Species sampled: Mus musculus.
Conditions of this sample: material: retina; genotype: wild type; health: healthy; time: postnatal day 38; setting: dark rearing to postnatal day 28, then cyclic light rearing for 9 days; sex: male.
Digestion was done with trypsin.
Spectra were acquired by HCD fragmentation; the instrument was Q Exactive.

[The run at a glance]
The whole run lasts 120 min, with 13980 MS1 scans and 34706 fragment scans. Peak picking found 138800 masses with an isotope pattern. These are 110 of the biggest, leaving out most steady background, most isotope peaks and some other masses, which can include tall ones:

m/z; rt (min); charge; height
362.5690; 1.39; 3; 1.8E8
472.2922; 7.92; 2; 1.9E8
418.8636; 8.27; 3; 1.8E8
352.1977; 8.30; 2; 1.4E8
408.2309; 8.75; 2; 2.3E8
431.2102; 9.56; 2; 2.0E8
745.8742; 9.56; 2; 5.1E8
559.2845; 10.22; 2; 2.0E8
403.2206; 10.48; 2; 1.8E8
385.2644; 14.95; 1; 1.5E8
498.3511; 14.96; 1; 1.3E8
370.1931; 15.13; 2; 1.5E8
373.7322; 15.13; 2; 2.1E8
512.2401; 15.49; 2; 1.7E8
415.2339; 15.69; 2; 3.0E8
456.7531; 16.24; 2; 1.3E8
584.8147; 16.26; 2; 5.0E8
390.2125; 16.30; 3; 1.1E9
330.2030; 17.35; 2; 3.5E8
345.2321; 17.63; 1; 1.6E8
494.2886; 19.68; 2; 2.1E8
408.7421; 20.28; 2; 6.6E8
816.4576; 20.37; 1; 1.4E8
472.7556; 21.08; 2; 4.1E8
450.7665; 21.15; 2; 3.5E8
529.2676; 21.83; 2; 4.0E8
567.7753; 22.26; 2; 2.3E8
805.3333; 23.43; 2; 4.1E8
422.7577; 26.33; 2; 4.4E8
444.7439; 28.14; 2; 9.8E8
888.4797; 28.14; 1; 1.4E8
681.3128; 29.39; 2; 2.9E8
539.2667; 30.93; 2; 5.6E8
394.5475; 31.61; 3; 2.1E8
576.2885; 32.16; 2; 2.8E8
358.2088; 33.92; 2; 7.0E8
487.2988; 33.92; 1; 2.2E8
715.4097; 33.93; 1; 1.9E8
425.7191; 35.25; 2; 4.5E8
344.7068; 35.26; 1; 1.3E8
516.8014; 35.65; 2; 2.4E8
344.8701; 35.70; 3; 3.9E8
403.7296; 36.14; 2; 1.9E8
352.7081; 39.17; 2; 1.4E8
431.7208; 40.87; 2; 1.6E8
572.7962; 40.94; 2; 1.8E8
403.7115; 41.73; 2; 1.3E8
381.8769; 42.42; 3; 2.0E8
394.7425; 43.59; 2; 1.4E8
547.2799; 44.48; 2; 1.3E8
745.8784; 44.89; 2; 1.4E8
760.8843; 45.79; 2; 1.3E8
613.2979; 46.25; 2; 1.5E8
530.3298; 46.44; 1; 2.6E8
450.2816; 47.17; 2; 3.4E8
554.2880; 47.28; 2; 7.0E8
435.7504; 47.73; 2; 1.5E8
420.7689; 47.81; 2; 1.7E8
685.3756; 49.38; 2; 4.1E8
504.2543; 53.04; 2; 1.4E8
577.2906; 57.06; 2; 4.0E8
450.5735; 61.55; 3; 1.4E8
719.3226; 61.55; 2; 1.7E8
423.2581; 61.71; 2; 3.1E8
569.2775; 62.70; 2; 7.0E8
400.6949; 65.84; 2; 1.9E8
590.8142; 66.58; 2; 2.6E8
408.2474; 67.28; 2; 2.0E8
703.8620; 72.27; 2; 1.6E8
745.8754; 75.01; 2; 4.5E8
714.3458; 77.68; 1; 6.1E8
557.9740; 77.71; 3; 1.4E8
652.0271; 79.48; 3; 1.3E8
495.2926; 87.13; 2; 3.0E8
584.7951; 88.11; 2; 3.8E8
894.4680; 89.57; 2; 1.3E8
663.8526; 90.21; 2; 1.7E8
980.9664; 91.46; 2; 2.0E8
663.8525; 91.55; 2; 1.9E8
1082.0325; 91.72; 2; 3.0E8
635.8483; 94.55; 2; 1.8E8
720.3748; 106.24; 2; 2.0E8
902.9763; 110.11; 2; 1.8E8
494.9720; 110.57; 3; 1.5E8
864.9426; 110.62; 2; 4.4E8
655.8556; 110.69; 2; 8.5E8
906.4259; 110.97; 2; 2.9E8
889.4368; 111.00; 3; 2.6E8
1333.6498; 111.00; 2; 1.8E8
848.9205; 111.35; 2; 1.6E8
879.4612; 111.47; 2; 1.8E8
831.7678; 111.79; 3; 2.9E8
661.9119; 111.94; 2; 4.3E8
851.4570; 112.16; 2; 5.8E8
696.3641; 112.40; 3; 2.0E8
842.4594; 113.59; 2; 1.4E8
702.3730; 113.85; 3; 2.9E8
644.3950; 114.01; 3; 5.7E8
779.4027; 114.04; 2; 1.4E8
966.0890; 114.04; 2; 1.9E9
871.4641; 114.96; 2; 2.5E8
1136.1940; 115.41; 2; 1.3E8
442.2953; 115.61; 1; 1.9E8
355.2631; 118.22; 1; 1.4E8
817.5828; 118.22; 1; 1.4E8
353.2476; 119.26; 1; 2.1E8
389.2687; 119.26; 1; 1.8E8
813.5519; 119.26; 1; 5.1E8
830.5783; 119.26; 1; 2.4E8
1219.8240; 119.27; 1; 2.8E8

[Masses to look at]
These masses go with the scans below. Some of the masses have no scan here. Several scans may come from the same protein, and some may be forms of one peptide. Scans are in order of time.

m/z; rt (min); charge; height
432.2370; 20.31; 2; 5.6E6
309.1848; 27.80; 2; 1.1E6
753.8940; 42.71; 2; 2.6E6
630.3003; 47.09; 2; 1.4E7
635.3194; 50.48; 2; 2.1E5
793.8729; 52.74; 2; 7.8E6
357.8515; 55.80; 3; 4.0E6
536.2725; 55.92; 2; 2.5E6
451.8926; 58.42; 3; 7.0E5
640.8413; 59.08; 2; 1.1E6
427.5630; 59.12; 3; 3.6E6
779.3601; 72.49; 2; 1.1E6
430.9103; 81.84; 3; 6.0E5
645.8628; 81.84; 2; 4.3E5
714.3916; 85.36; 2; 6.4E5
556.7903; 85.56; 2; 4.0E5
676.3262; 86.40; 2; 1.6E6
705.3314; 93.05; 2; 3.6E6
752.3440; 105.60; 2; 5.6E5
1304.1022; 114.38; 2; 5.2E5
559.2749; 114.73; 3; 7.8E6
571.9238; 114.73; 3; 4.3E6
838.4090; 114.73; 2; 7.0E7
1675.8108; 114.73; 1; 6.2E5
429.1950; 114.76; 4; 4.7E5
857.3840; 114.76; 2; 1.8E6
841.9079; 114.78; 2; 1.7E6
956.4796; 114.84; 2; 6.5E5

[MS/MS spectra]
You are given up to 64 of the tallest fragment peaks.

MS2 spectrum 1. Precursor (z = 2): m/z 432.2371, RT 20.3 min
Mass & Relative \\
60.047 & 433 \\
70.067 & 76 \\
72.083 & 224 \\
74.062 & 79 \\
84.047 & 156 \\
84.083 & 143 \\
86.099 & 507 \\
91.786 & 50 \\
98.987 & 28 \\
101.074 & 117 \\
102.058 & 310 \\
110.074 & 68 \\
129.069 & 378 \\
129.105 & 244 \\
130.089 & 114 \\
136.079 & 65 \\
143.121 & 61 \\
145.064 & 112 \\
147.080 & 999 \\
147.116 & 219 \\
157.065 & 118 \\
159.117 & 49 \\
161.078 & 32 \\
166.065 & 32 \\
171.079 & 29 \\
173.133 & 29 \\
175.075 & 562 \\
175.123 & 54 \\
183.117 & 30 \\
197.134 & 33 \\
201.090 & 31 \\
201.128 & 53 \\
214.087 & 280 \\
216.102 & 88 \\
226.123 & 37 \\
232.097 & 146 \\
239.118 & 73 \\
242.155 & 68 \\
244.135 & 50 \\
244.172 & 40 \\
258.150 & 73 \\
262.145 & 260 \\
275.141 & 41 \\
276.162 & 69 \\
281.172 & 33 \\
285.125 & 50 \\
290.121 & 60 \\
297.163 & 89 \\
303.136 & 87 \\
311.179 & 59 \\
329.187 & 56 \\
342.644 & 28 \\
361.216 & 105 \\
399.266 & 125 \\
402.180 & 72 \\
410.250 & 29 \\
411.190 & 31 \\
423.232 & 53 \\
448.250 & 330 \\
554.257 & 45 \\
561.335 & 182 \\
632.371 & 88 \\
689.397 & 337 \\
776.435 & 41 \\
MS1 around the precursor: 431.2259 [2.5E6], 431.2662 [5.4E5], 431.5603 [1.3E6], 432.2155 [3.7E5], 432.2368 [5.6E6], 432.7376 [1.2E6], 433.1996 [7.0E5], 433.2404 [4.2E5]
Proposed sequence: none found

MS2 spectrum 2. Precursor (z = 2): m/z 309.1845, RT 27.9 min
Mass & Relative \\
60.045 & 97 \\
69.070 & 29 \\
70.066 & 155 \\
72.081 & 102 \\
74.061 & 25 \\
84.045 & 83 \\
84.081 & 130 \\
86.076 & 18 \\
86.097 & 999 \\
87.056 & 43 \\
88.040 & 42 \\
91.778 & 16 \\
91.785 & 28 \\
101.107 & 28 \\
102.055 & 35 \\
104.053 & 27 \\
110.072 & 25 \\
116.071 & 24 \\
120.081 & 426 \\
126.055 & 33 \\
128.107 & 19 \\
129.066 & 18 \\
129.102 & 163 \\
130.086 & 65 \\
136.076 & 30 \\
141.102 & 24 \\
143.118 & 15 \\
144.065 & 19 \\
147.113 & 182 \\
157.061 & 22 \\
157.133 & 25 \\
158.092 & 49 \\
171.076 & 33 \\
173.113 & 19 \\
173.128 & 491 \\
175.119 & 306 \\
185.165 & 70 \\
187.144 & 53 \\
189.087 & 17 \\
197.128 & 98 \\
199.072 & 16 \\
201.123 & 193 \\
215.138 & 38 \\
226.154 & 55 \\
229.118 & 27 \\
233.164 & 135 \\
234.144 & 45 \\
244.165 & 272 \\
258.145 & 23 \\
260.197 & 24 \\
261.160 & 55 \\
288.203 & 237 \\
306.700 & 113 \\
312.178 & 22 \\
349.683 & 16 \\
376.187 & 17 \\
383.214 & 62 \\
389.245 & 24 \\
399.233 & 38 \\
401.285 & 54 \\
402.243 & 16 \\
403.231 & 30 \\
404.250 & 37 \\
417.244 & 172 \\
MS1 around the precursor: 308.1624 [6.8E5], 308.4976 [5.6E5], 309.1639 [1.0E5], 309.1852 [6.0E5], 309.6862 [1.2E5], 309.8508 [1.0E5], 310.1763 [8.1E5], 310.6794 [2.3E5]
Proposed sequence: SIGAAAK
Probability: 0.60
Other contenders: another sequence or form (0.40)
Assignments: a1 60.045 | K-NH3 immonium 84.081 | L/I immonium 86.097 | K immonium 101.107 | y1-H2O 129.102 | y1-NH3 130.086 | y1 147.113 | a2 173.128 | b2 201.123 | b3 258.145 | y5 417.244

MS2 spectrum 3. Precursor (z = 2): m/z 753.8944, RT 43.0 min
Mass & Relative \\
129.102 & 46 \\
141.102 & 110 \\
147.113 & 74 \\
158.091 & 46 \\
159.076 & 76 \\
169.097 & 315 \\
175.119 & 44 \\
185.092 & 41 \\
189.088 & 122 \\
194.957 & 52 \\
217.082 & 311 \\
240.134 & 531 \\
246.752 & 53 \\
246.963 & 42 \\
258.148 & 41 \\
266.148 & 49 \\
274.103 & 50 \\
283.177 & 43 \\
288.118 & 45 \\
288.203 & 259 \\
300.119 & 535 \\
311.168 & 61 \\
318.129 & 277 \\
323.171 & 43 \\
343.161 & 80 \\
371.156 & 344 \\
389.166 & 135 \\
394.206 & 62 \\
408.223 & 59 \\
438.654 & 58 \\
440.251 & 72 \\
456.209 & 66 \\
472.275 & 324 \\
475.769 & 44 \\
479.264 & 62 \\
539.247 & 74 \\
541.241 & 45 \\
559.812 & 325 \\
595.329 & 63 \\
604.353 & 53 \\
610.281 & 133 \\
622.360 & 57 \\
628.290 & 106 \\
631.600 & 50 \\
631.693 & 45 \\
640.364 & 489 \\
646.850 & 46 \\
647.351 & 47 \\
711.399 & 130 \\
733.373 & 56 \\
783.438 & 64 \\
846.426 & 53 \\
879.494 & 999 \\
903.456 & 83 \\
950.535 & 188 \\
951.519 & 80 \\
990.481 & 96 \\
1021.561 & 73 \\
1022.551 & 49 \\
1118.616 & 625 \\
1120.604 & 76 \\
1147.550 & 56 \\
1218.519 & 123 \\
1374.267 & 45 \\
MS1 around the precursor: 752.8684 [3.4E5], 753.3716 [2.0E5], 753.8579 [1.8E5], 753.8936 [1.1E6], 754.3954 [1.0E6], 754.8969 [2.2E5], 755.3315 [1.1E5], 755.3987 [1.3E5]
Proposed sequence: SETAPAAPAAPAPVEK
Probability: 0.99
Assignments: y1-H2O 129.102 | AP-CO internal 141.102 | y1 147.113 | AP internal 169.097 | a2 189.088 | b2 217.082 | APA internal 240.134 | y2-H2O 258.148 | PAP internal 266.148 | b3-H2O 300.119 | APAA internal 311.168 | b3 318.129 | b4-H2O 371.156 | b4 389.166 | PAAPA internal 408.223 | y9 2+ 440.251 | y4 472.275 | y10 2+ 475.769 | PAAPAA internal 479.264 | b6-H2O 539.247 | y12 2+ 559.812 | y13 2+ 595.329 | b7-H2O 610.281 | y6-H2O 622.360 | b7 628.290 | y6 640.364 | y7 711.399 | y9 879.494 | y10 950.535 | y11 1021.561 | y12 1118.616

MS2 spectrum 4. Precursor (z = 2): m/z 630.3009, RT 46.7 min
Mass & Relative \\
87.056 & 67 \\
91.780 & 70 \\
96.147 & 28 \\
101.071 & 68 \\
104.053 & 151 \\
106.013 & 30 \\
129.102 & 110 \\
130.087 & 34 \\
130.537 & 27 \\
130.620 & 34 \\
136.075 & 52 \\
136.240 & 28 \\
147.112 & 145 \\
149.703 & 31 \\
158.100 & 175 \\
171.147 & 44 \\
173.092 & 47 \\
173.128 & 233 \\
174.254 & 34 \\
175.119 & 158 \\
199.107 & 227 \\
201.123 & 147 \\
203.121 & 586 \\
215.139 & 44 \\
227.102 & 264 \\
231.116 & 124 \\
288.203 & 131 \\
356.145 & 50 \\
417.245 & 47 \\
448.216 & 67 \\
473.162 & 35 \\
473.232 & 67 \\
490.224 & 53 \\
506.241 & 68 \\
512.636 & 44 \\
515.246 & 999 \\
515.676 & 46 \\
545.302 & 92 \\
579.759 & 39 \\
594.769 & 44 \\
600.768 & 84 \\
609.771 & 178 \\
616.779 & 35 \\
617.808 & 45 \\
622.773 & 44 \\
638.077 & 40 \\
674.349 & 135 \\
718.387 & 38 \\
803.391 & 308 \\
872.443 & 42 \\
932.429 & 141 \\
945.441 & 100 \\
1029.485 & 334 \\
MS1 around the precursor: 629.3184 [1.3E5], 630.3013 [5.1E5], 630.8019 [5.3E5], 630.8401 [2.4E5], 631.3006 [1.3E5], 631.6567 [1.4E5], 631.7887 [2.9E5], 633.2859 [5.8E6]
Proposed sequence: MVPEEEQELR
Probability: 0.99
Assignments: Q immonium 101.071 | M immonium 104.053 | y1 175.119 | PE-CO internal 199.107 | a2 203.121 | PE internal 227.102 | b2 231.116 | y2 288.203 | PEE internal 356.145 | y3 417.245 | y8-H2O 2+ 506.241 | y8 2+ 515.246 | y4 545.302 | y5 674.349 | y6 803.391 | y7 932.429 | y8 1029.485

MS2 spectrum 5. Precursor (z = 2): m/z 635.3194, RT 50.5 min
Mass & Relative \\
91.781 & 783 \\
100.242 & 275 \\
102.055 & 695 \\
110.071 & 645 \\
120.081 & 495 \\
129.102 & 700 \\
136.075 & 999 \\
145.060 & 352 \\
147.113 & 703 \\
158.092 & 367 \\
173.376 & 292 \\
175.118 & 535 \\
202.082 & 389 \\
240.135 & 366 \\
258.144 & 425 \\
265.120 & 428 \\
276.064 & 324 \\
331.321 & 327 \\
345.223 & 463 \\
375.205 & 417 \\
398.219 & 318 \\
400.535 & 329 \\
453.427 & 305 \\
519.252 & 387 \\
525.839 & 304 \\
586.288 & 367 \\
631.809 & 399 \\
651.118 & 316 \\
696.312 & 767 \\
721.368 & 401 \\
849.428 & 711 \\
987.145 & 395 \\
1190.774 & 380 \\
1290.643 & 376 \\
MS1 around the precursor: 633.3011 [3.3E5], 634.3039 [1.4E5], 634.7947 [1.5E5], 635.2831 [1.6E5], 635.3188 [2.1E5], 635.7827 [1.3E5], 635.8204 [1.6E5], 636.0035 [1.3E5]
Proposed sequence: GSIYAGDVSSSVK
Probability: 0.85
Other contenders: another sequence or form (0.15)
Assignments: y1-H2O 129.102 | Y immonium 136.075 | b2 145.060 | y1 147.113 | b3-H2O 240.135 | b3 258.144 | y7 721.368 | y9 849.428

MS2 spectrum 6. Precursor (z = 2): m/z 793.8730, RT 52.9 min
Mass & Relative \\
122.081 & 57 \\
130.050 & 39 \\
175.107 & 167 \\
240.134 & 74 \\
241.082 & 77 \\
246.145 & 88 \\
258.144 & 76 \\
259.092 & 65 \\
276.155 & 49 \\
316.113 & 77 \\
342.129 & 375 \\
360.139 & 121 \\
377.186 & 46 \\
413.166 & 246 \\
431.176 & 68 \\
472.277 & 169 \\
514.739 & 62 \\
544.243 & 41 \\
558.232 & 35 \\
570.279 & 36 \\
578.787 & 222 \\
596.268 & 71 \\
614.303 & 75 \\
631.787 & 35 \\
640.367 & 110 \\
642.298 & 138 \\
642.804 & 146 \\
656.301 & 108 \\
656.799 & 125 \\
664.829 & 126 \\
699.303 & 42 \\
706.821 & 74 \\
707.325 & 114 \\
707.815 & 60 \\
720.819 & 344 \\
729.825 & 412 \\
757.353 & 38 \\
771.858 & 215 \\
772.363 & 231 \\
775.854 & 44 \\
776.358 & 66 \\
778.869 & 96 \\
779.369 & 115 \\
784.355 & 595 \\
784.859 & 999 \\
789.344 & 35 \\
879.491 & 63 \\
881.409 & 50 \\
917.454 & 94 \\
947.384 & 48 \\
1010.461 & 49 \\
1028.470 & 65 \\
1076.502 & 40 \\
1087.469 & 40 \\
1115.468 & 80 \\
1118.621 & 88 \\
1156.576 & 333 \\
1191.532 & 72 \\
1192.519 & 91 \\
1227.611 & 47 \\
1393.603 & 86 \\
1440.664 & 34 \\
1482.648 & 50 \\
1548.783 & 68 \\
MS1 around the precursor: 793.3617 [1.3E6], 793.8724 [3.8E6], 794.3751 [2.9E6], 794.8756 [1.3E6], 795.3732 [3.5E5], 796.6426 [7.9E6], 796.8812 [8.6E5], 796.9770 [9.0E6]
Proposed sequence: S(+79.97)ETAPAAPAAPAPVEK
Probability: 0.30
Other contenders: another sequence or form (0.70)
Assignments: APA internal 240.134 | y2-H2O 258.144 | y2 276.155 | y4 472.277 | y6 640.367 | b8-H3PO4 707.325 | y9 879.491 | b10 947.384 | b12 1115.468 | y12 1118.621

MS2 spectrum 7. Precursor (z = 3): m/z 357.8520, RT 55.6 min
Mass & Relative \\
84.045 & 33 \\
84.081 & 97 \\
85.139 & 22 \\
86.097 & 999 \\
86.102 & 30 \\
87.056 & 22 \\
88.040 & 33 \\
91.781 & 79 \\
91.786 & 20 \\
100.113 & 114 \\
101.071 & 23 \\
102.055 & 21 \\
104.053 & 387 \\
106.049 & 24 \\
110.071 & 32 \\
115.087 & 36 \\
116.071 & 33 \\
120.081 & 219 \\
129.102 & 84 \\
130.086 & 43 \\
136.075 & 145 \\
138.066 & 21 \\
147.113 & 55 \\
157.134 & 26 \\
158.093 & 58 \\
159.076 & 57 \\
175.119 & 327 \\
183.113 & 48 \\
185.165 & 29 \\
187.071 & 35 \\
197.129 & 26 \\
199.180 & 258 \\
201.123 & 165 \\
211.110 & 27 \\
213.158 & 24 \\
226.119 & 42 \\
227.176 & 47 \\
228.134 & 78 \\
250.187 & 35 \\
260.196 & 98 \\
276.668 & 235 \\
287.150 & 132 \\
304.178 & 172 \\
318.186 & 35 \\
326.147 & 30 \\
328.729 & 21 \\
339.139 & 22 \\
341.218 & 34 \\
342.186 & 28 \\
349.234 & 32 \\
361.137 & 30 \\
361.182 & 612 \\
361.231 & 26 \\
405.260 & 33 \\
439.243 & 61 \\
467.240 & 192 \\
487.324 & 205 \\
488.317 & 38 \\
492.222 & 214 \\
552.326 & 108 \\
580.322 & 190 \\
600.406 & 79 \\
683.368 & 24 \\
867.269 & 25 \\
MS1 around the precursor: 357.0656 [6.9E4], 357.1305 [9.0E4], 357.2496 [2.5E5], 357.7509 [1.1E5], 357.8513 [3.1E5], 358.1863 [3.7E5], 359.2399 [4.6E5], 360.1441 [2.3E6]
Proposed sequence: FRYLMGER
Probability: 0.98
Assignments: E-H2O immonium 84.045 | L/I immonium 86.097 | E immonium 102.055 | M immonium 104.053 | F immonium 120.081 | Y immonium 136.075 | y1-NH3 158.093 | GE-CO internal 159.076 | y1 175.119 | GE internal 187.071 | b2-NH3 287.150 | b2 304.178 | y3 361.182 | a3 439.243 | b3 467.240 | y4 492.222 | a4 552.326 | b4 580.322

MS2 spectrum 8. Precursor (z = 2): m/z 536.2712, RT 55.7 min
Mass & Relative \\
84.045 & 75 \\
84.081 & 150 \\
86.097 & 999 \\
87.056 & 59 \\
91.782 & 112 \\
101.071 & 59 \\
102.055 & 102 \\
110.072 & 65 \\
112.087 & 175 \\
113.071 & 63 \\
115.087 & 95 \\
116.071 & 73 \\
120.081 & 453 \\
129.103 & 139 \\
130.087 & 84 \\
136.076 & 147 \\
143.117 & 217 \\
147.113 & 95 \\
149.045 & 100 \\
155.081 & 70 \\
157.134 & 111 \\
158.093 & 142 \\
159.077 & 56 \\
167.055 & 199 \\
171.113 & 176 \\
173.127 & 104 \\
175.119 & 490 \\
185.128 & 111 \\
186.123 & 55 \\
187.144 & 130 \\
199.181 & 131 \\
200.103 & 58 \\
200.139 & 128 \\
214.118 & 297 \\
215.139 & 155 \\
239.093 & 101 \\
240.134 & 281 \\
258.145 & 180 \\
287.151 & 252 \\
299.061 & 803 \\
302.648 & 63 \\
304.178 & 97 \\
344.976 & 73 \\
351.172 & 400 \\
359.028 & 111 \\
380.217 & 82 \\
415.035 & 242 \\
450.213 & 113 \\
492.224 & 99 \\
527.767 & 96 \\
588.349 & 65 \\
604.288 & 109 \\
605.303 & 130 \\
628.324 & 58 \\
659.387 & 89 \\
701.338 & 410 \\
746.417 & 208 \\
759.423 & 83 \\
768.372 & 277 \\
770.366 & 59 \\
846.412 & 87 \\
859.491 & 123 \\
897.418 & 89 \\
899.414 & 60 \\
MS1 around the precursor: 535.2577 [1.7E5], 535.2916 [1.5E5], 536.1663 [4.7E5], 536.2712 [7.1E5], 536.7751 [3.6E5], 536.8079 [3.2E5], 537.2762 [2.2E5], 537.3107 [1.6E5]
The same neutral mass as scan 7, in a different charge state and at about the same time. Shared peaks include that scan's b2, y1 and y4.
Proposed sequence: FRYLMGER
Probability: 0.90
Assignments: E-H2O immonium 84.045 | L/I immonium 86.097 | E immonium 102.055 | R-NH3 immonium 112.087 | F immonium 120.081 | Y immonium 136.076 | y1-NH3 158.093 | y1 175.119 | b2-NH3 287.151 | b2 304.178 | b3-NH3 450.213 | y4 492.224 | p-NH3 2+ 527.767 | y5 605.303 | b6 768.372 | b7 897.418

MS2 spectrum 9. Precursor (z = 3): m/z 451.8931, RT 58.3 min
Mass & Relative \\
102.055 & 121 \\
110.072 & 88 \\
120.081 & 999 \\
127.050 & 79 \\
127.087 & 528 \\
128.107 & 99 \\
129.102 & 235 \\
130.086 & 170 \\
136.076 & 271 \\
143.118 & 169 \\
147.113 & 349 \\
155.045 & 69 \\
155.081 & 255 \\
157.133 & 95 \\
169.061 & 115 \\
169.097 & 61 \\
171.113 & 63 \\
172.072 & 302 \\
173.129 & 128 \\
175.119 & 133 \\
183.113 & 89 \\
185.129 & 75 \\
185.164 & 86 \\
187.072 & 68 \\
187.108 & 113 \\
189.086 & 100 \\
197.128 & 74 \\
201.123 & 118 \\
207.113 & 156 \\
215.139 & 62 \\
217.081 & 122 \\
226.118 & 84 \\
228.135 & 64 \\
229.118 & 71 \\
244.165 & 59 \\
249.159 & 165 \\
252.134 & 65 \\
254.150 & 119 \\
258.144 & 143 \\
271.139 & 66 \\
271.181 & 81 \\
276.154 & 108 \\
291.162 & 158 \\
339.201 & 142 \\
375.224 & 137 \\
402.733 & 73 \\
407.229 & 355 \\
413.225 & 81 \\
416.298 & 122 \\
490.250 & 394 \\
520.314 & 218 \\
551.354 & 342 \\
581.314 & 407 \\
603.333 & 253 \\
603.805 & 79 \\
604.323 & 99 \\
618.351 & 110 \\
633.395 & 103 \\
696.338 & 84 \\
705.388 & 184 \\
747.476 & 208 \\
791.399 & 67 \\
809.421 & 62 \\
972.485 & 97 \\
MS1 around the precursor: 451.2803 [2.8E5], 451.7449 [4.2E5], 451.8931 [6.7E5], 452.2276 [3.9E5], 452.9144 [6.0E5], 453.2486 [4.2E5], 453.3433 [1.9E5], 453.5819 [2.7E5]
Proposed sequence: FSEADVSSDLRK
Probability: 0.99
Assignments: E immonium 102.055 | F immonium 120.081 | y1-H2O 129.102 | y1-NH3 130.086 | y1 147.113 | a2 207.113 | y7 2+ 402.733 | y3 416.298 | y11 2+ 603.805 | y5 618.351 | y6 705.388

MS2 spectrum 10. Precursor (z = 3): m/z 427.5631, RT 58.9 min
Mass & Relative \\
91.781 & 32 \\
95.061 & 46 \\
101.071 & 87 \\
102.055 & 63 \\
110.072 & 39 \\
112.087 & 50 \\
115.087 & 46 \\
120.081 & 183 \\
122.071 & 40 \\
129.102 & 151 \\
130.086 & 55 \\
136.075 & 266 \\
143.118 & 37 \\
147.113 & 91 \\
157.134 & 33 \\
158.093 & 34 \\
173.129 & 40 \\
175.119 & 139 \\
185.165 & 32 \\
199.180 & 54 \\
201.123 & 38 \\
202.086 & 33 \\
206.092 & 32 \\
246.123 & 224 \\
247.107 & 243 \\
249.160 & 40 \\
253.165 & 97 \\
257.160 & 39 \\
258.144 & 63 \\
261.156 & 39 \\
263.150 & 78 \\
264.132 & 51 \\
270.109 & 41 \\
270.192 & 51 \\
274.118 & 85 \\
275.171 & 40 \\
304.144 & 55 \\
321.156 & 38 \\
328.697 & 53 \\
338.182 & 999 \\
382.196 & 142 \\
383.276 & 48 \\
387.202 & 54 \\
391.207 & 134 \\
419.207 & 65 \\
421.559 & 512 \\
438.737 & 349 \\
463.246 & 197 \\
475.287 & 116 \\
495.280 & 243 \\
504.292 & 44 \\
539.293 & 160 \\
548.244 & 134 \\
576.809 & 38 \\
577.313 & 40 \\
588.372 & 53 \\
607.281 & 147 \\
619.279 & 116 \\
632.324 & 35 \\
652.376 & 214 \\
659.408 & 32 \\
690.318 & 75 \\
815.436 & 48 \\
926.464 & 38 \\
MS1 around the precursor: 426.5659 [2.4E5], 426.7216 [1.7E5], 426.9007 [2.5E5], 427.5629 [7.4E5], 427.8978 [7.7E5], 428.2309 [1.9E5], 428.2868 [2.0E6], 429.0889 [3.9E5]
Proposed sequence: QYLLRPGDYR
Probability: 0.99
Assignments: a1 101.071 | R-NH3 immonium 112.087 | Y immonium 136.075 | y1-NH3 158.093 | y1 175.119 | y4-NH3 2+ 247.107 | a2 264.132 | PGD internal 270.109 | LR internal 270.192 | b2-H2O 274.118 | y5 2+ 304.144 | y2-NH3 321.156 | b5-H2O 2+ 328.697 | y2 338.182 | y6 2+ 382.196 | LLR internal 383.276 | b3-H2O 387.202 | p-H2O 3+ 421.559 | y7 2+ 438.737 | b8-H2O 2+ 463.246 | y8 2+ 495.280 | y9 2+ 576.809 | y9 2+ isotope 577.313 | y5 607.281 | b8-NH3 926.464

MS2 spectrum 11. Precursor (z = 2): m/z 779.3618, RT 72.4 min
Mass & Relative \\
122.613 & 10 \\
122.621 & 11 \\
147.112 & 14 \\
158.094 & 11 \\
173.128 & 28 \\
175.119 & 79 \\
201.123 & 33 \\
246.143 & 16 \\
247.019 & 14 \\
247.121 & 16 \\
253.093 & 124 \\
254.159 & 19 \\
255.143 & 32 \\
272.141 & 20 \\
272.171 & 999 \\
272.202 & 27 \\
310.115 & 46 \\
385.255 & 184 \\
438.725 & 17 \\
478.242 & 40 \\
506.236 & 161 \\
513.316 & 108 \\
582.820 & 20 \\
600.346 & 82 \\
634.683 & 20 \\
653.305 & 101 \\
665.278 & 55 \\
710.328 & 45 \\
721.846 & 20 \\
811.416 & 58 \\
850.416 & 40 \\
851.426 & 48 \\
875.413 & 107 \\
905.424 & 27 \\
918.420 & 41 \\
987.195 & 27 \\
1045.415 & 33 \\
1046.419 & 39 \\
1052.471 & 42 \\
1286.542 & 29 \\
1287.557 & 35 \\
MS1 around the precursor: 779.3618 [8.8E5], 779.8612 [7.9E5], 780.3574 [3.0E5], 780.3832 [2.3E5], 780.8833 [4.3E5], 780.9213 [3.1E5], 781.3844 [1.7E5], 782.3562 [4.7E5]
Proposed sequence: DHGPVFGPC(+47.98)SQLPR
Probability: 0.90
Assignments: y1-NH3 158.094 | y1 175.119 | b2 253.093 | y2-NH3 255.143 | y2 272.171 | b3 310.115 | y3 385.255 | a5 478.242 | b5 506.236 | y4 513.316 | y5 600.346 | b6 653.305 | b7 710.328 | y13 2+ 721.846 | b12 1286.542

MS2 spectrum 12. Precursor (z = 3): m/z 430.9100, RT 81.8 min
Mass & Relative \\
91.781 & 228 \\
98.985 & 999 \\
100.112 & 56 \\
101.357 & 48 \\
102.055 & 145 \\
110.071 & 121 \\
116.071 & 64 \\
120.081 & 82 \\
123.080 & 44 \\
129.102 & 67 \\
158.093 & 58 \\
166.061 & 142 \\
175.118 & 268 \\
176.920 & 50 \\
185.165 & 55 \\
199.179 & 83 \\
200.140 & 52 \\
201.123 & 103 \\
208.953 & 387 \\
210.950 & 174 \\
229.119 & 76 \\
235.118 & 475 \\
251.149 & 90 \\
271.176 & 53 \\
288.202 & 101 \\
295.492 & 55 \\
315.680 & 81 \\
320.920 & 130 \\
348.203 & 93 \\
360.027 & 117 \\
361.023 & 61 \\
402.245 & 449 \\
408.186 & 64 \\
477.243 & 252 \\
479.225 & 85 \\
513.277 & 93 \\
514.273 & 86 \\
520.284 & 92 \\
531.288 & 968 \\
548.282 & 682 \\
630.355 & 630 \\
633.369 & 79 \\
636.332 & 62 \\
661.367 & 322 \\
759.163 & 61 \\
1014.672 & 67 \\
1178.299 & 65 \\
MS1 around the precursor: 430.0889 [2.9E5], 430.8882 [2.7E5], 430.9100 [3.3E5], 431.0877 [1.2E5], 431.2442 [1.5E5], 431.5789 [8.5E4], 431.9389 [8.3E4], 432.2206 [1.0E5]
Proposed sequence: PHLEAIVENLR
Probability: 0.99
Assignments: E immonium 102.055 | H immonium 110.071 | y1-NH3 158.093 | y1 175.118 | VE-CO internal 201.123 | VE internal 229.119 | b2 235.118 | HL internal 251.149 | y2-NH3 271.176 | y2 288.202 | y5 2+ 315.680 | b3 348.203 | y3 402.245 | b4 477.243 | y4-H2O 513.277 | a5 520.284 | y4 531.288 | b5 548.282 | y5 630.355 | a6 633.369 | b6 661.367

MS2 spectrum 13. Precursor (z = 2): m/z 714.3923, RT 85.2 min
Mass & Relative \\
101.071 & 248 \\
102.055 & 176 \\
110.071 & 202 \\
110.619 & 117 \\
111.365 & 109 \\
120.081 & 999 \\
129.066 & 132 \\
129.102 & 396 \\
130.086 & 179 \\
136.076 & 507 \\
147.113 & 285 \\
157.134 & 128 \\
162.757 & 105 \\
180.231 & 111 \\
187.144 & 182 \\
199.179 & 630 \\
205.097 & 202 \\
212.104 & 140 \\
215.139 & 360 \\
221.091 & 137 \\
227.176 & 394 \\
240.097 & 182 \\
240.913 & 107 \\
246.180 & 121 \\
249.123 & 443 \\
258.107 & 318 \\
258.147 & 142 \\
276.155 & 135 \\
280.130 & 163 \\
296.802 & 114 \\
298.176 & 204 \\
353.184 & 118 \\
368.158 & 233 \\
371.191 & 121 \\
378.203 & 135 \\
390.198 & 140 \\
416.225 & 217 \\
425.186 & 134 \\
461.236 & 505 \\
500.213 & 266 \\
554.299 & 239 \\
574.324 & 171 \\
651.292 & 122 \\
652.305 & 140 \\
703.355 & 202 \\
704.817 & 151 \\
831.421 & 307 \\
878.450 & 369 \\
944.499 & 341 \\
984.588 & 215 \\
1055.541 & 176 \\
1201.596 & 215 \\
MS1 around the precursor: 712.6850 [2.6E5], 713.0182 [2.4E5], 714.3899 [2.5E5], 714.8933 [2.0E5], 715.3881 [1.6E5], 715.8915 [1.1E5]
Proposed sequence: LLEQLQEIGQEK
Probability: 0.99
Assignments: Q immonium 101.071 | E immonium 102.055 | y1-H2O 129.102 | y1-NH3 130.086 | y1 147.113 | a2 199.179 | b2 227.176 | y2-H2O 258.147 | y2 276.155 | LEQ-H2O internal 353.184 | LEQ internal 371.191 | y4 461.236 | y5 574.324 | y7 831.421 | y8 944.499 | y9-NH3 1055.541 | y10 1201.596

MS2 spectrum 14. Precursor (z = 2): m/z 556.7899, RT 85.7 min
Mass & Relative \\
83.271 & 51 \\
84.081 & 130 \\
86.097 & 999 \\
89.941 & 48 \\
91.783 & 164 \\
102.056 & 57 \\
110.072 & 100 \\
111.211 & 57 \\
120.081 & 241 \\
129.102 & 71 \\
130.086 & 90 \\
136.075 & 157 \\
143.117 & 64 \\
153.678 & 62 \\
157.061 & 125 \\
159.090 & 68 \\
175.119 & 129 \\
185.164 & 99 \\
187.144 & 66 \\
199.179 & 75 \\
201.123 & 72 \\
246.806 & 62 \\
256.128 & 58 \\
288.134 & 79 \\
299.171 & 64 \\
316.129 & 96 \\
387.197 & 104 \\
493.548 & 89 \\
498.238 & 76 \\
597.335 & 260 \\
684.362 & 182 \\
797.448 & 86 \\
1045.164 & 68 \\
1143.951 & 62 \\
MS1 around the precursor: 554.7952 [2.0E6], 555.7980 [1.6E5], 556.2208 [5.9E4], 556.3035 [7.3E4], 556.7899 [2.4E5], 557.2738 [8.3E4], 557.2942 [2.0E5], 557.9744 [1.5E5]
Proposed sequence: EWLSPLPDR
Probability: 0.99
Assignments: L/I immonium 86.097 | a1 102.056 | W immonium 159.090 | y1 175.119 | LS internal 201.123 | a2 288.134 | y5 2+ 299.171 | b2 316.129 | y3 387.197 | b4-H2O 498.238 | y5 597.335 | y6 684.362 | y7 797.448

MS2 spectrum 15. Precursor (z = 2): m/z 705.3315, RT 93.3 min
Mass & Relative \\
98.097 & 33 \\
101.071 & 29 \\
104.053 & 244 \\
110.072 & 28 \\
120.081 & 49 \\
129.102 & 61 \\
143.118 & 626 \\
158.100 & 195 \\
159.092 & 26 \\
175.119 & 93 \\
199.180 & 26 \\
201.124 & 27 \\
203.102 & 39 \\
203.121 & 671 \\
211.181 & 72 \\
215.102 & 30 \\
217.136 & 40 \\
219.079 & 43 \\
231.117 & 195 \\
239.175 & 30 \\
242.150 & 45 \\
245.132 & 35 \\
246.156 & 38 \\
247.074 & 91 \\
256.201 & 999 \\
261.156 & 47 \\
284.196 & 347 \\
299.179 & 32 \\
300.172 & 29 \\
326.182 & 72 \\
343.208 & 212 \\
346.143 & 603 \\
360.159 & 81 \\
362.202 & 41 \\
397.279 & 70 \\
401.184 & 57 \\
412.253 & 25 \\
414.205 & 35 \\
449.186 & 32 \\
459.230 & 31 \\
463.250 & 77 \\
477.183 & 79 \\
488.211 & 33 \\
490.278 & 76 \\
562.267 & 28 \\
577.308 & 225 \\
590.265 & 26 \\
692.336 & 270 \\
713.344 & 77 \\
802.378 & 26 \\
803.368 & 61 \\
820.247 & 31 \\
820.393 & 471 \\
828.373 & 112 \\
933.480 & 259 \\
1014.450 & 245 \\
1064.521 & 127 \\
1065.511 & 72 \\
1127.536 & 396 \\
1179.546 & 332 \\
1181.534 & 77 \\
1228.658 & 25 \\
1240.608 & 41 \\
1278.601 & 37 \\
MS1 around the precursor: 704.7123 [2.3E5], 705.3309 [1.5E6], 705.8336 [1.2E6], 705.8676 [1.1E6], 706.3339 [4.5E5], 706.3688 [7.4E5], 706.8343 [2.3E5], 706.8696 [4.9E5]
Proposed sequence: MVDMLQDSFPAR
Probability: 0.99
Assignments: Q immonium 101.071 | M immonium 104.053 | F immonium 120.081 | y1 175.119 | a2 203.121 | VD internal 215.102 | ML-CO internal 217.136 | DM-CO internal 219.079 | b2 231.117 | LQ internal 242.150 | ML internal 245.132 | y2 246.156 | DM internal 247.074 | y3-NH3 326.182 | y3 343.208 | b3 346.143 | DML internal 360.159 | a4 449.186 | VDML internal 459.230 | b4 477.183 | y4 490.278 | y5 577.308 | b5 590.265 | y6 692.336 | y7-H2O 802.378 | y7-NH3 803.368 | y7 820.393 | y8 933.480 | y9 1064.521 | y10 1179.546 | y11 1278.601

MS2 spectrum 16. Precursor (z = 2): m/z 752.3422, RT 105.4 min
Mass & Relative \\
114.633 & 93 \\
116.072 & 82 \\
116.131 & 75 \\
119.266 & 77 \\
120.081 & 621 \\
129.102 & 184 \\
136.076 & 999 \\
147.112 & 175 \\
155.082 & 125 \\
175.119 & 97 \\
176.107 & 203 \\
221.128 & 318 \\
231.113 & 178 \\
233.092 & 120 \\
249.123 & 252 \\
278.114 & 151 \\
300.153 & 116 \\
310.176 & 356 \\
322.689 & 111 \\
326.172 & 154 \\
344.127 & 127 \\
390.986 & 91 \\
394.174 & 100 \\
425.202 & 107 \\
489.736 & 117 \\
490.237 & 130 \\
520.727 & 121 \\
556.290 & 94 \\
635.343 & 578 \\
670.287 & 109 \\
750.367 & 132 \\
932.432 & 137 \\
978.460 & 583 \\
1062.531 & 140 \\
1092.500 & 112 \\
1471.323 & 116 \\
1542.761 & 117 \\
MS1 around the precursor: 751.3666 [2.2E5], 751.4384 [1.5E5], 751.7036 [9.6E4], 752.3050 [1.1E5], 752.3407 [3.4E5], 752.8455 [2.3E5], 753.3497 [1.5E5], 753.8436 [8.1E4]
Proposed sequence: FTYNPMDPLDYK
Probability: 0.99
Assignments: F immonium 120.081 | y1-H2O 129.102 | Y immonium 136.076 | y1 147.112 | a2 221.128 | b2-H2O 231.113 | b2 249.123 | YN internal 278.114 | y2 310.176 | DPL internal 326.172 | PMD internal 344.127 | b3-H2O 394.174 | y3 425.202 | y8 2+ 489.736 | y8 2+ isotope 490.237 | y5 635.343 | y6 750.367 | y8 978.460 | y9 1092.500

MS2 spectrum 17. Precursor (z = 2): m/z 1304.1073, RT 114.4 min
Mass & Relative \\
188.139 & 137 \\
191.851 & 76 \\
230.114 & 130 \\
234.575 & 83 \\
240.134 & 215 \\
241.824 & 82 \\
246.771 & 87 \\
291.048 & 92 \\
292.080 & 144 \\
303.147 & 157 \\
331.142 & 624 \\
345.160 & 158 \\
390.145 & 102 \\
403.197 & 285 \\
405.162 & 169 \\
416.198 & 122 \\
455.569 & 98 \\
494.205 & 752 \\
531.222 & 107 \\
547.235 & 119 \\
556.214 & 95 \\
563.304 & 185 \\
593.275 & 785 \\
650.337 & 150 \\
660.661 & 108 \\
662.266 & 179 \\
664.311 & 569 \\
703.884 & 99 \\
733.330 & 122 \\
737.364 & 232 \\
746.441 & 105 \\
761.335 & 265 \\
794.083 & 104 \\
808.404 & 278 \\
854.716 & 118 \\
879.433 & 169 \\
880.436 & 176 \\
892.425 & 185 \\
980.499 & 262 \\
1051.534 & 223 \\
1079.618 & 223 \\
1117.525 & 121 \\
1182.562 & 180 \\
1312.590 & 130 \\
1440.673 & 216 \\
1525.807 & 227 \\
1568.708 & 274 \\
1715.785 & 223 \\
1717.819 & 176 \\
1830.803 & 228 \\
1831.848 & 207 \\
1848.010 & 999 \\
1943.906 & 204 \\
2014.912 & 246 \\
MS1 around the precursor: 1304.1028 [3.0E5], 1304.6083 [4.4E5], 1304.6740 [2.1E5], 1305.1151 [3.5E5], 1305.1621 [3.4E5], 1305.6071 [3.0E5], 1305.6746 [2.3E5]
Proposed sequence: (+57.02)-LC(+57.02)YVALDFEQEMATAASSSSLEK
Probability: 0.90
Assignments: AAS internal 230.114 | a2 303.147 | b2 331.142 | b3 494.205 | y5 563.304 | b4 593.275 | y6 650.337 | b5 664.311 | y7 737.364 | y8 808.404 | y9 879.433 | y9 isotope 880.436 | b7 892.425 | y10 980.499 | y11 1051.534 | y12 1182.562 | y15 1568.708 | y16 1715.785 | y17 1830.803 | y18 1943.906 | y19 2014.912

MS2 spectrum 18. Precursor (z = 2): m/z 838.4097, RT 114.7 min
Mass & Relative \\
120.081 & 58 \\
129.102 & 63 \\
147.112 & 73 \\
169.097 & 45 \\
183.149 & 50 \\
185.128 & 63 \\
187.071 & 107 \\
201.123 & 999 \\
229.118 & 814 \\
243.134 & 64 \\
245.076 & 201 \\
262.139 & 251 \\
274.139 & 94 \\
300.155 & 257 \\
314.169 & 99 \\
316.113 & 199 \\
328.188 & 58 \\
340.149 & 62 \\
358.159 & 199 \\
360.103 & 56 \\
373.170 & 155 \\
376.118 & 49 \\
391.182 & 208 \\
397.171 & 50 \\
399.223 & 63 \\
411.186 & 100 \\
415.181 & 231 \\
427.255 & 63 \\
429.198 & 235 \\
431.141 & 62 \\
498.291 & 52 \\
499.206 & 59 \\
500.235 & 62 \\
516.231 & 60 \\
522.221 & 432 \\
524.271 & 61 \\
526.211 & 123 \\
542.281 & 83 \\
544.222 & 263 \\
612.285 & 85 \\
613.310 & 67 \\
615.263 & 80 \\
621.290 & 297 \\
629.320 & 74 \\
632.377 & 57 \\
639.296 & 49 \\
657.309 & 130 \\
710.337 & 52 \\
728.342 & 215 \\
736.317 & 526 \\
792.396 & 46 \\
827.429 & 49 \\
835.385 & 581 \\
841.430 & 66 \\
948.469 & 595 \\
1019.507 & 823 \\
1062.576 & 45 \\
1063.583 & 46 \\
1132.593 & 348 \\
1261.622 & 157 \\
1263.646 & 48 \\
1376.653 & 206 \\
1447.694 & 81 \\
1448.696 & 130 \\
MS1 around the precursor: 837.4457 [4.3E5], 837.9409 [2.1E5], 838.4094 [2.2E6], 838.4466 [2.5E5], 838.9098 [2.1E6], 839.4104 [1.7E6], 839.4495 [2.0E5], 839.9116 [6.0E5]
Proposed sequence: DLADELALVDVMEDK
Probability: 0.99
Assignments: y1-H2O 129.102 | y1 147.112 | LA internal 185.128 | AD internal 187.071 | a2 201.123 | b2 229.118 | EL internal 243.134 | DE internal 245.076 | y2 262.139 | b3 300.155 | ELA internal 314.169 | ADE internal 316.113 | LVD internal 328.188 | DEL-H2O internal 340.149 | DEL internal 358.159 | y3-H2O 373.170 | MED internal 376.118 | y3 391.182 | b4-H2O 397.171 | ALVD internal 399.223 | b4 415.181 | ELAL internal 427.255 | LADE internal 429.198 | a5 516.231 | y4 522.221 | b5-H2O 526.211 | b5 544.222 | y5 621.290 | b6-H2O 639.296 | b6 657.309 | b7-H2O 710.337 | b7 728.342 | y6 736.317 | y7 835.385 | b8 841.430 | y8 948.469 | y9 1019.507 | y10 1132.593 | y11 1261.622 | y12 1376.653 | y13 1447.694 | y13 isotope 1448.696

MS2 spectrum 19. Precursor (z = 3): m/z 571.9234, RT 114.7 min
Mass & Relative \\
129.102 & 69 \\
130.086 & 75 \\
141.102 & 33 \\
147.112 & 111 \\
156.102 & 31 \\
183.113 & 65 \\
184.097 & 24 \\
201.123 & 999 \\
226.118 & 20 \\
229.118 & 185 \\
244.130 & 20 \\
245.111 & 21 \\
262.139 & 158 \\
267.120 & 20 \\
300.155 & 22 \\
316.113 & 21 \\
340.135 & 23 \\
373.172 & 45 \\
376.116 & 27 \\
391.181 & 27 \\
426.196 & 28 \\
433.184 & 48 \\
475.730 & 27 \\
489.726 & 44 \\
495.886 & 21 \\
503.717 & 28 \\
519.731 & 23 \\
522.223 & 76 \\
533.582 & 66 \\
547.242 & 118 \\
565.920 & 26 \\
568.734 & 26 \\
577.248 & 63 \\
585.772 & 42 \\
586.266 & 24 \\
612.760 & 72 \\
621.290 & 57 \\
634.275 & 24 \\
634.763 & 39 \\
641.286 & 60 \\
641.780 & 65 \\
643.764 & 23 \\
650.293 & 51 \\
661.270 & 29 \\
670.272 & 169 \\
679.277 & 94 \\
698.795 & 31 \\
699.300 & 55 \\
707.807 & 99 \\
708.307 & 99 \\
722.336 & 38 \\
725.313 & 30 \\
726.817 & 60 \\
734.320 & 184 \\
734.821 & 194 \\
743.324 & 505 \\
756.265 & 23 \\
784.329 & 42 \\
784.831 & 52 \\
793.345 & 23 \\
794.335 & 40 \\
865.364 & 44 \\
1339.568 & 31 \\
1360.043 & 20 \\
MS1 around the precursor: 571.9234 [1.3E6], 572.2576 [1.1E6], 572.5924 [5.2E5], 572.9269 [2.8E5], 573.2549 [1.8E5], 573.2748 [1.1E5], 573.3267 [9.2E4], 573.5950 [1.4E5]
Relative to scan 18, this peptide measures about 37.94 Da heavier. The peaks in common include that scan's b2, b3, y1, y2, y3, y4 and y5.
Proposed sequence: DLADELALVDVMEDK, carrying a calcium ion in place of two protons (+37.947 Da) at an undetermined site
Probability: 0.90
Assignments: y1-H2O 129.102 | y1-NH3 130.086 | y1 147.112 | a2 201.123 | b2 229.118 | y2-H2O 244.130 | y2-NH3 245.111 | y2 262.139 | b3 300.155 | ADE internal 316.113 | y3-H2O 373.172 | MED internal 376.116 | y3 391.181 | y13 3+ 495.886 | y4 522.223 | y14 3+ 533.582 | p-H2O 3+ 565.920 | y10 2+ 585.772 | y5 621.290 | y11-H2O 2+ 641.286 | y11-NH3 2+ 641.780 | y11 2+ 650.293 | y12-H2O 2+ 698.795 | y12 2+ 707.807 | y12 2+ isotope 708.307 | y13-H2O 2+ 734.320 | y13-H2O 2+ isotope 734.821 | y13 2+ 743.324

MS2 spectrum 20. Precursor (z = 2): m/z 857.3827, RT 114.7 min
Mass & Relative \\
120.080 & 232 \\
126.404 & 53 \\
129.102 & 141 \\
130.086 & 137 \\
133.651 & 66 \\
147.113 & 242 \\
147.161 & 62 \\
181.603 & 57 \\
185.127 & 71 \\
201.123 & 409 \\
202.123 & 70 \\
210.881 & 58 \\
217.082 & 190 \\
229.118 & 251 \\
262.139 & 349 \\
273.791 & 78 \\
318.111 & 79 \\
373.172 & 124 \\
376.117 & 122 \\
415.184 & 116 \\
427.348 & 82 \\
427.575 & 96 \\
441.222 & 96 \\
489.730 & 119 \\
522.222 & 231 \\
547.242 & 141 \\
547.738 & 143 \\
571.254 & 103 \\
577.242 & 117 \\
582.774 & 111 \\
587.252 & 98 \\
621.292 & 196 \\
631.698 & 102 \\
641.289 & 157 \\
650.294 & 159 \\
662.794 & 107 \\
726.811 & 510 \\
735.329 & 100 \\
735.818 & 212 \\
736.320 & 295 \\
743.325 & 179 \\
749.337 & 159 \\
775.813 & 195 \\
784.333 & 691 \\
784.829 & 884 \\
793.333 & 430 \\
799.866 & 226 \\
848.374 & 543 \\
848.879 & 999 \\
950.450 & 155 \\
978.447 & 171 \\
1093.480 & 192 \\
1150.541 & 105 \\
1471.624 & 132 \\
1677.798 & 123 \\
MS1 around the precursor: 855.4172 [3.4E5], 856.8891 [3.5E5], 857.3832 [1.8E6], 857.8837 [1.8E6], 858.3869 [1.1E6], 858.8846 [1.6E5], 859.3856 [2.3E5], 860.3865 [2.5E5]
Same neutral mass as scan 19, at another charge and at about the same time. A modification may sit on another residue here, which would move the fragments between the two sites. The peaks in common include scan 19's b2, y1, y2, y4, y5, y11 2+ and y13 2+.
Proposed sequence: DLADELALVDVMEDK + a calcium ion in place of two protons (+37.947 Da) (site open)
Probability: 0.90
Assignments: y1-H2O 129.102 | y1-NH3 130.086 | y1 147.113 | LA internal 185.127 | a2 201.123 | b2 229.118 | y2 262.139 | y3-H2O 373.172 | MED internal 376.117 | b4 415.184 | y4 522.222 | y5 621.292 | y11-H2O 2+ 641.289 | y11 2+ 650.294 | y6 736.320 | y13 2+ 743.325 | y14 2+ 799.866 | p-H2O 2+ 848.374 | p-H2O 2+ isotope 848.879 | a9 950.450 | b9 978.447 | b10 1093.480

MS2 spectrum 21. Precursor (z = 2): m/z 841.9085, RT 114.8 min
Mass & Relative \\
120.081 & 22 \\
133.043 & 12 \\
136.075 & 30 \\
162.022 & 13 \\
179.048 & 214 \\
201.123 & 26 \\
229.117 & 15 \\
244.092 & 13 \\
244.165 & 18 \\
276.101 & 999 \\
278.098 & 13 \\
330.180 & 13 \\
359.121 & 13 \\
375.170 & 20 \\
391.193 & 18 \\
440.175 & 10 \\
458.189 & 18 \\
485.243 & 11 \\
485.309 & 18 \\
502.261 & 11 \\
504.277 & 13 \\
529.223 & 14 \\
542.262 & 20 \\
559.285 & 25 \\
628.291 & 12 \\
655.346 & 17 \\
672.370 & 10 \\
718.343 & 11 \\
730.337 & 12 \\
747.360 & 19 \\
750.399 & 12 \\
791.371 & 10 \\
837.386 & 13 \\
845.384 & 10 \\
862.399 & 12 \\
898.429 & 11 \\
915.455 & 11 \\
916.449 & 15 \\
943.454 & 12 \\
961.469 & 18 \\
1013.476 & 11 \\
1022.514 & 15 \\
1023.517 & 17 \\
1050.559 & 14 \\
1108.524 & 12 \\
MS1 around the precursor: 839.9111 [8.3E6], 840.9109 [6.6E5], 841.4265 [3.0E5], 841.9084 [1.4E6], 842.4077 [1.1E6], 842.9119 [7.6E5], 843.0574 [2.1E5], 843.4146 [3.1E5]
Proposed sequence: GLYGINEDVFLSVPC(+57.02)
Probability: 0.99
Assignments: F immonium 120.081 | C(cam) immonium 133.043 | Y immonium 136.075 | y1 179.048 | LS internal 201.123 | NE internal 244.092 | y2 276.101 | NED internal 359.121 | y3 375.170 | b4 391.193 | NEDV internal 458.189 | b5 504.277 | b7-NH3 730.337 | b7 747.360 | b8-NH3 845.384 | b8 862.399 | b9-H2O 943.454 | b9 961.469 | b10 1108.524

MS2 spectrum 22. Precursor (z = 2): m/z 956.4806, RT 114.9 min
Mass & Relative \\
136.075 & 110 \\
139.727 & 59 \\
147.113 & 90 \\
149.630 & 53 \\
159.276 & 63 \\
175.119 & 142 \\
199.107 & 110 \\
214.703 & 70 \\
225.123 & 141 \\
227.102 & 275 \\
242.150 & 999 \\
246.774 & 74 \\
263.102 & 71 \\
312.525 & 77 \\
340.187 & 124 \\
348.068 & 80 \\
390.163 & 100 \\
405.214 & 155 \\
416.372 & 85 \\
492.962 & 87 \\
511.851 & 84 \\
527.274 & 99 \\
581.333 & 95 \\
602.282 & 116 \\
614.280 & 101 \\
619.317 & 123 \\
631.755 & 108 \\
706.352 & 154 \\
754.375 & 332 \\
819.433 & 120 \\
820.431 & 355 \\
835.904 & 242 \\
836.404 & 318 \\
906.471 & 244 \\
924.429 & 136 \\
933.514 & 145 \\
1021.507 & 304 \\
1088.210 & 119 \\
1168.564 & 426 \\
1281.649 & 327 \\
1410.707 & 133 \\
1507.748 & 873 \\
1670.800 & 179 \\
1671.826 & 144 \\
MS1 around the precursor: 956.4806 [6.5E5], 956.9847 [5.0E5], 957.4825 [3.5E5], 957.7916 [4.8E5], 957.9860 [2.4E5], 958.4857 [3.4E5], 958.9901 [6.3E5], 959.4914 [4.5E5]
Proposed sequence: LQYPELFDSLSMEALR
Probability: 0.99
Assignments: Y immonium 136.075 | y1 175.119 | PE-CO internal 199.107 | b2-NH3 225.123 | PE internal 227.102 | b2 242.150 | FD internal 263.102 | PEL internal 340.187 | YPE internal 390.163 | b3 405.214 | PELFD internal 602.282 | b5-NH3 614.280 | y5 619.317 | y6 706.352 | y13 2+ 754.375 | y7 819.433 | y14 2+ 835.904 | y14 2+ isotope 836.404 | y8 906.471 | y9 1021.507 | y10 1168.564 | y11 1281.649 | y12 1410.707 | y13 1507.748 | y14 1670.800

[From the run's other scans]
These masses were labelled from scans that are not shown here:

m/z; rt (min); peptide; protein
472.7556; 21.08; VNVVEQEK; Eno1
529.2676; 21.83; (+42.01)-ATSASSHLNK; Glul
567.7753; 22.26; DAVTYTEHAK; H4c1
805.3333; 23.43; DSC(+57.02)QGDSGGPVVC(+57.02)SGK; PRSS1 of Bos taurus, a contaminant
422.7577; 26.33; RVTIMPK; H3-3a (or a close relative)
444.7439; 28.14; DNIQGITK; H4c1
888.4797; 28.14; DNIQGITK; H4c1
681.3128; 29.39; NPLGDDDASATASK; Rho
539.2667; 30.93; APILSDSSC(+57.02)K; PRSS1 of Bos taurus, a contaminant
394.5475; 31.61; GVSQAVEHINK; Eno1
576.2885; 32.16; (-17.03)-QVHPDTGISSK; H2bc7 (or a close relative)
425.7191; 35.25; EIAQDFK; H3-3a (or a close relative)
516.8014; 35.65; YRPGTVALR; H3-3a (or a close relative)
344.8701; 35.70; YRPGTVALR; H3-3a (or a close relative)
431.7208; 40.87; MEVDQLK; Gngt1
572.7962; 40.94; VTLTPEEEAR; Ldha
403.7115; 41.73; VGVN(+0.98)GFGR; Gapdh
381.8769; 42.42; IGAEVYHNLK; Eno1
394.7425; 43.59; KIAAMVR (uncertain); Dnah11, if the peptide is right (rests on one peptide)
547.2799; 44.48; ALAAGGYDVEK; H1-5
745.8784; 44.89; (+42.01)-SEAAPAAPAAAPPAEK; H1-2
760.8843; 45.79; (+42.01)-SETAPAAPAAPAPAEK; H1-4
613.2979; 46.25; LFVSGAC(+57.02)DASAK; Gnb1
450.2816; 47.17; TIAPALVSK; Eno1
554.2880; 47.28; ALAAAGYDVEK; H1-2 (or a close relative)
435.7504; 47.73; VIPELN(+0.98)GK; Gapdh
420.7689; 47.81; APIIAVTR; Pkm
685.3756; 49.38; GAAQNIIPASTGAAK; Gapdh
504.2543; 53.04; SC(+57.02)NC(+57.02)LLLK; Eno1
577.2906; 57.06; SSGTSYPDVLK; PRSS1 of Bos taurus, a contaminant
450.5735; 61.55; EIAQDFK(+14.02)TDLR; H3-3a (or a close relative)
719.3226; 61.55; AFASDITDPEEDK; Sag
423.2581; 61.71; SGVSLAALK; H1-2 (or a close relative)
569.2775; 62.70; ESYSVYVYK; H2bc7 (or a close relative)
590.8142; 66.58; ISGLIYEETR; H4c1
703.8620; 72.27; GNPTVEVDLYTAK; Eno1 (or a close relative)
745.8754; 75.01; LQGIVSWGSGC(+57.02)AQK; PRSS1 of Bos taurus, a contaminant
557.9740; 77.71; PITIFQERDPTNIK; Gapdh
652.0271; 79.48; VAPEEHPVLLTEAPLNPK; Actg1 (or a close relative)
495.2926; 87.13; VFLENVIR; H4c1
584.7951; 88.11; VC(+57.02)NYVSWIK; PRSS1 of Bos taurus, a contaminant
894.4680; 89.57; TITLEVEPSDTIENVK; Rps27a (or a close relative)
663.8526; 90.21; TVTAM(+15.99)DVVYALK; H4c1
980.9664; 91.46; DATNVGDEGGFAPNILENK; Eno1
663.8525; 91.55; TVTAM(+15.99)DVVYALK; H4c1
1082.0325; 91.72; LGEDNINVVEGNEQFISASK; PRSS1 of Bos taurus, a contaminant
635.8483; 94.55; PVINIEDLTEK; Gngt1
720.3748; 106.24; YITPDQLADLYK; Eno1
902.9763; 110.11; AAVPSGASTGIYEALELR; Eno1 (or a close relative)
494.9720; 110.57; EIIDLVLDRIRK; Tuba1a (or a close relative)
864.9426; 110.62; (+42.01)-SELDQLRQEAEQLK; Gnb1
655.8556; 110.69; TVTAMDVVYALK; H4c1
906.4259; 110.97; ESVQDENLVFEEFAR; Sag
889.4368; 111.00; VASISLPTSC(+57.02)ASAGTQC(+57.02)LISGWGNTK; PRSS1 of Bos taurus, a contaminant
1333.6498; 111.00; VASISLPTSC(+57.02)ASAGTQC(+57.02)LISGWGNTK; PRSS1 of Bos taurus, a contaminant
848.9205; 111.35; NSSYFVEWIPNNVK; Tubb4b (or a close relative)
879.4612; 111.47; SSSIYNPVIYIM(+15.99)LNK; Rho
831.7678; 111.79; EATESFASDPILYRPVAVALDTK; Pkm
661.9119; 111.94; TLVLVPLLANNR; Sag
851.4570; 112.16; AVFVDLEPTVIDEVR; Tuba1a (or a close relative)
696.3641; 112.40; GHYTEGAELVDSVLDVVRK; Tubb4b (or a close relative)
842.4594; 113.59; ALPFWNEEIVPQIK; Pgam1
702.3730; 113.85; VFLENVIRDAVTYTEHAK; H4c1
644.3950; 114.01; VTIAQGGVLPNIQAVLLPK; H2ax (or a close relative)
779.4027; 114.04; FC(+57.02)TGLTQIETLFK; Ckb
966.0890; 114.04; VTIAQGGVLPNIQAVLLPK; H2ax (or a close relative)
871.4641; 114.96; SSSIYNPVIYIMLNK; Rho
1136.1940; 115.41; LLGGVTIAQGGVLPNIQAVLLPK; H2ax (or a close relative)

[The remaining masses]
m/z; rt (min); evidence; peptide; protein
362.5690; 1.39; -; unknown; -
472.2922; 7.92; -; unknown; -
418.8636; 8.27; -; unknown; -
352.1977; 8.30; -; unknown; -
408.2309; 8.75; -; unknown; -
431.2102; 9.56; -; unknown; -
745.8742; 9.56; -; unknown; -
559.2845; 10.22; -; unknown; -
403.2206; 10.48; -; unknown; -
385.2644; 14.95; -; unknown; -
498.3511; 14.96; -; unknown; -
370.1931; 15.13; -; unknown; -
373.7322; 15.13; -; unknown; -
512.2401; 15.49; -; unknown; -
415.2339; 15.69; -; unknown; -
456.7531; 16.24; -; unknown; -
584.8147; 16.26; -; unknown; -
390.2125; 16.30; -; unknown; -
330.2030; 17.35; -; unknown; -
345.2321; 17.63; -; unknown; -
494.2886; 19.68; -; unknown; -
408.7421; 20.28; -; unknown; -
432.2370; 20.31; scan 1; unknown; -
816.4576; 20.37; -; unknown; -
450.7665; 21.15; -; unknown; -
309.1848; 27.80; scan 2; SIGAAAK (uncertain); Hspa4, if the peptide is right
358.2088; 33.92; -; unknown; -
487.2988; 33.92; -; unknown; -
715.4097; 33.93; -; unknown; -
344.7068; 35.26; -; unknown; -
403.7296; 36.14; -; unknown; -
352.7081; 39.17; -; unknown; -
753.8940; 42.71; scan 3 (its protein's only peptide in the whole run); SETAPAAPAAPAPVEK; H1-3 (rests on one peptide)
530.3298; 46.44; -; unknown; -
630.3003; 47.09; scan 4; MVPEEEQELR; Rlbp1
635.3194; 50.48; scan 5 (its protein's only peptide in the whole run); GSIYAGDVSSSVK; Adgrl1 (rests on one peptide)
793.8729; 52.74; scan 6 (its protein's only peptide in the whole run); S(+79.97)ETAPAAPAAPAPVEK (only a guess); H1-3, if the peptide is right (rests on one peptide)
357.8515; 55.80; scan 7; FRYLMGER; Ldha
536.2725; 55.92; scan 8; FRYLMGER; Ldha
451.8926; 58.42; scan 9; FSEADVSSDLRK; Hpf1
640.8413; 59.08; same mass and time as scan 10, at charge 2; QYLLRPGDYR; Cryga
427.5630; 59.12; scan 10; QYLLRPGDYR; Cryga
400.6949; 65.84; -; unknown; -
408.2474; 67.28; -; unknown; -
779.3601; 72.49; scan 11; DHGPVFGPC(+47.98)SQLPR; Rlbp1
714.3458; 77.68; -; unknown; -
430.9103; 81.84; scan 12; PHLEAIVENLR; Pfkl
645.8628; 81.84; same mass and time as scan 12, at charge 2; PHLEAIVENLR; Pfkl
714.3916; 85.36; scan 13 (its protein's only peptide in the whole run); LLEQLQEIGQEK; Gripap1 (rests on one peptide)
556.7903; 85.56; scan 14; EWLSPLPDR; Iws1
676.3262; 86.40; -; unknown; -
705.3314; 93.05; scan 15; MVDMLQDSFPAR; Rlbp1
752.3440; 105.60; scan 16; FTYNPMDPLDYK; Crx
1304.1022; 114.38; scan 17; (+57.02)-LC(+57.02)YVALDFEQEMATAASSSSLEK; Actg1 (or a close relative)
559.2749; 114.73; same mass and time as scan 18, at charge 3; DLADELALVDVMEDK; Ldha
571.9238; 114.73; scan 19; DLADELALVDVMEDK + a calcium ion in place of two protons (+37.947 Da) (site open); Ldha
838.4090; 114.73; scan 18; DLADELALVDVMEDK; Ldha
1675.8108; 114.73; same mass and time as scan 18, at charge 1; DLADELALVDVMEDK; Ldha
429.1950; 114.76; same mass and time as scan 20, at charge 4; DLADELALVDVMEDK, carrying a calcium ion in place of two protons (+37.947 Da) at an undetermined site; Ldha
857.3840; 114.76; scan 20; DLADELALVDVMEDK and a calcium ion in place of two protons (+37.947 Da), position not fixed by the fragments; Ldha
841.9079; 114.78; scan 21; GLYGINEDVFLSVPC(+57.02); Ldha
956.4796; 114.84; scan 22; LQYPELFDSLSMEALR; Rlbp1
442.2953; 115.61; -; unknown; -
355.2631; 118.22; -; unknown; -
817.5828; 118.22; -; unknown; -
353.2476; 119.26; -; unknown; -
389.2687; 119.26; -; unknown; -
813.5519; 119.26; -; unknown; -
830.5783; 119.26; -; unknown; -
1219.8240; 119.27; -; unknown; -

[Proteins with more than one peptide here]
- Scans 4, 11, 15 and 22: 4 peptides of Retinaldehyde-binding protein 1 (Rlbp1, Q9Z275). These scans cover residues 10-19, 29-42, 122-137 and 223-234 of its 317 residues.
- Scans 7, 8, 18, 19, 20 and 21: 3 peptides of L-lactate dehydrogenase A chain (Ldha, P06151). These scans cover residues 43-57, 170-177 and 279-293 of its 332 residues.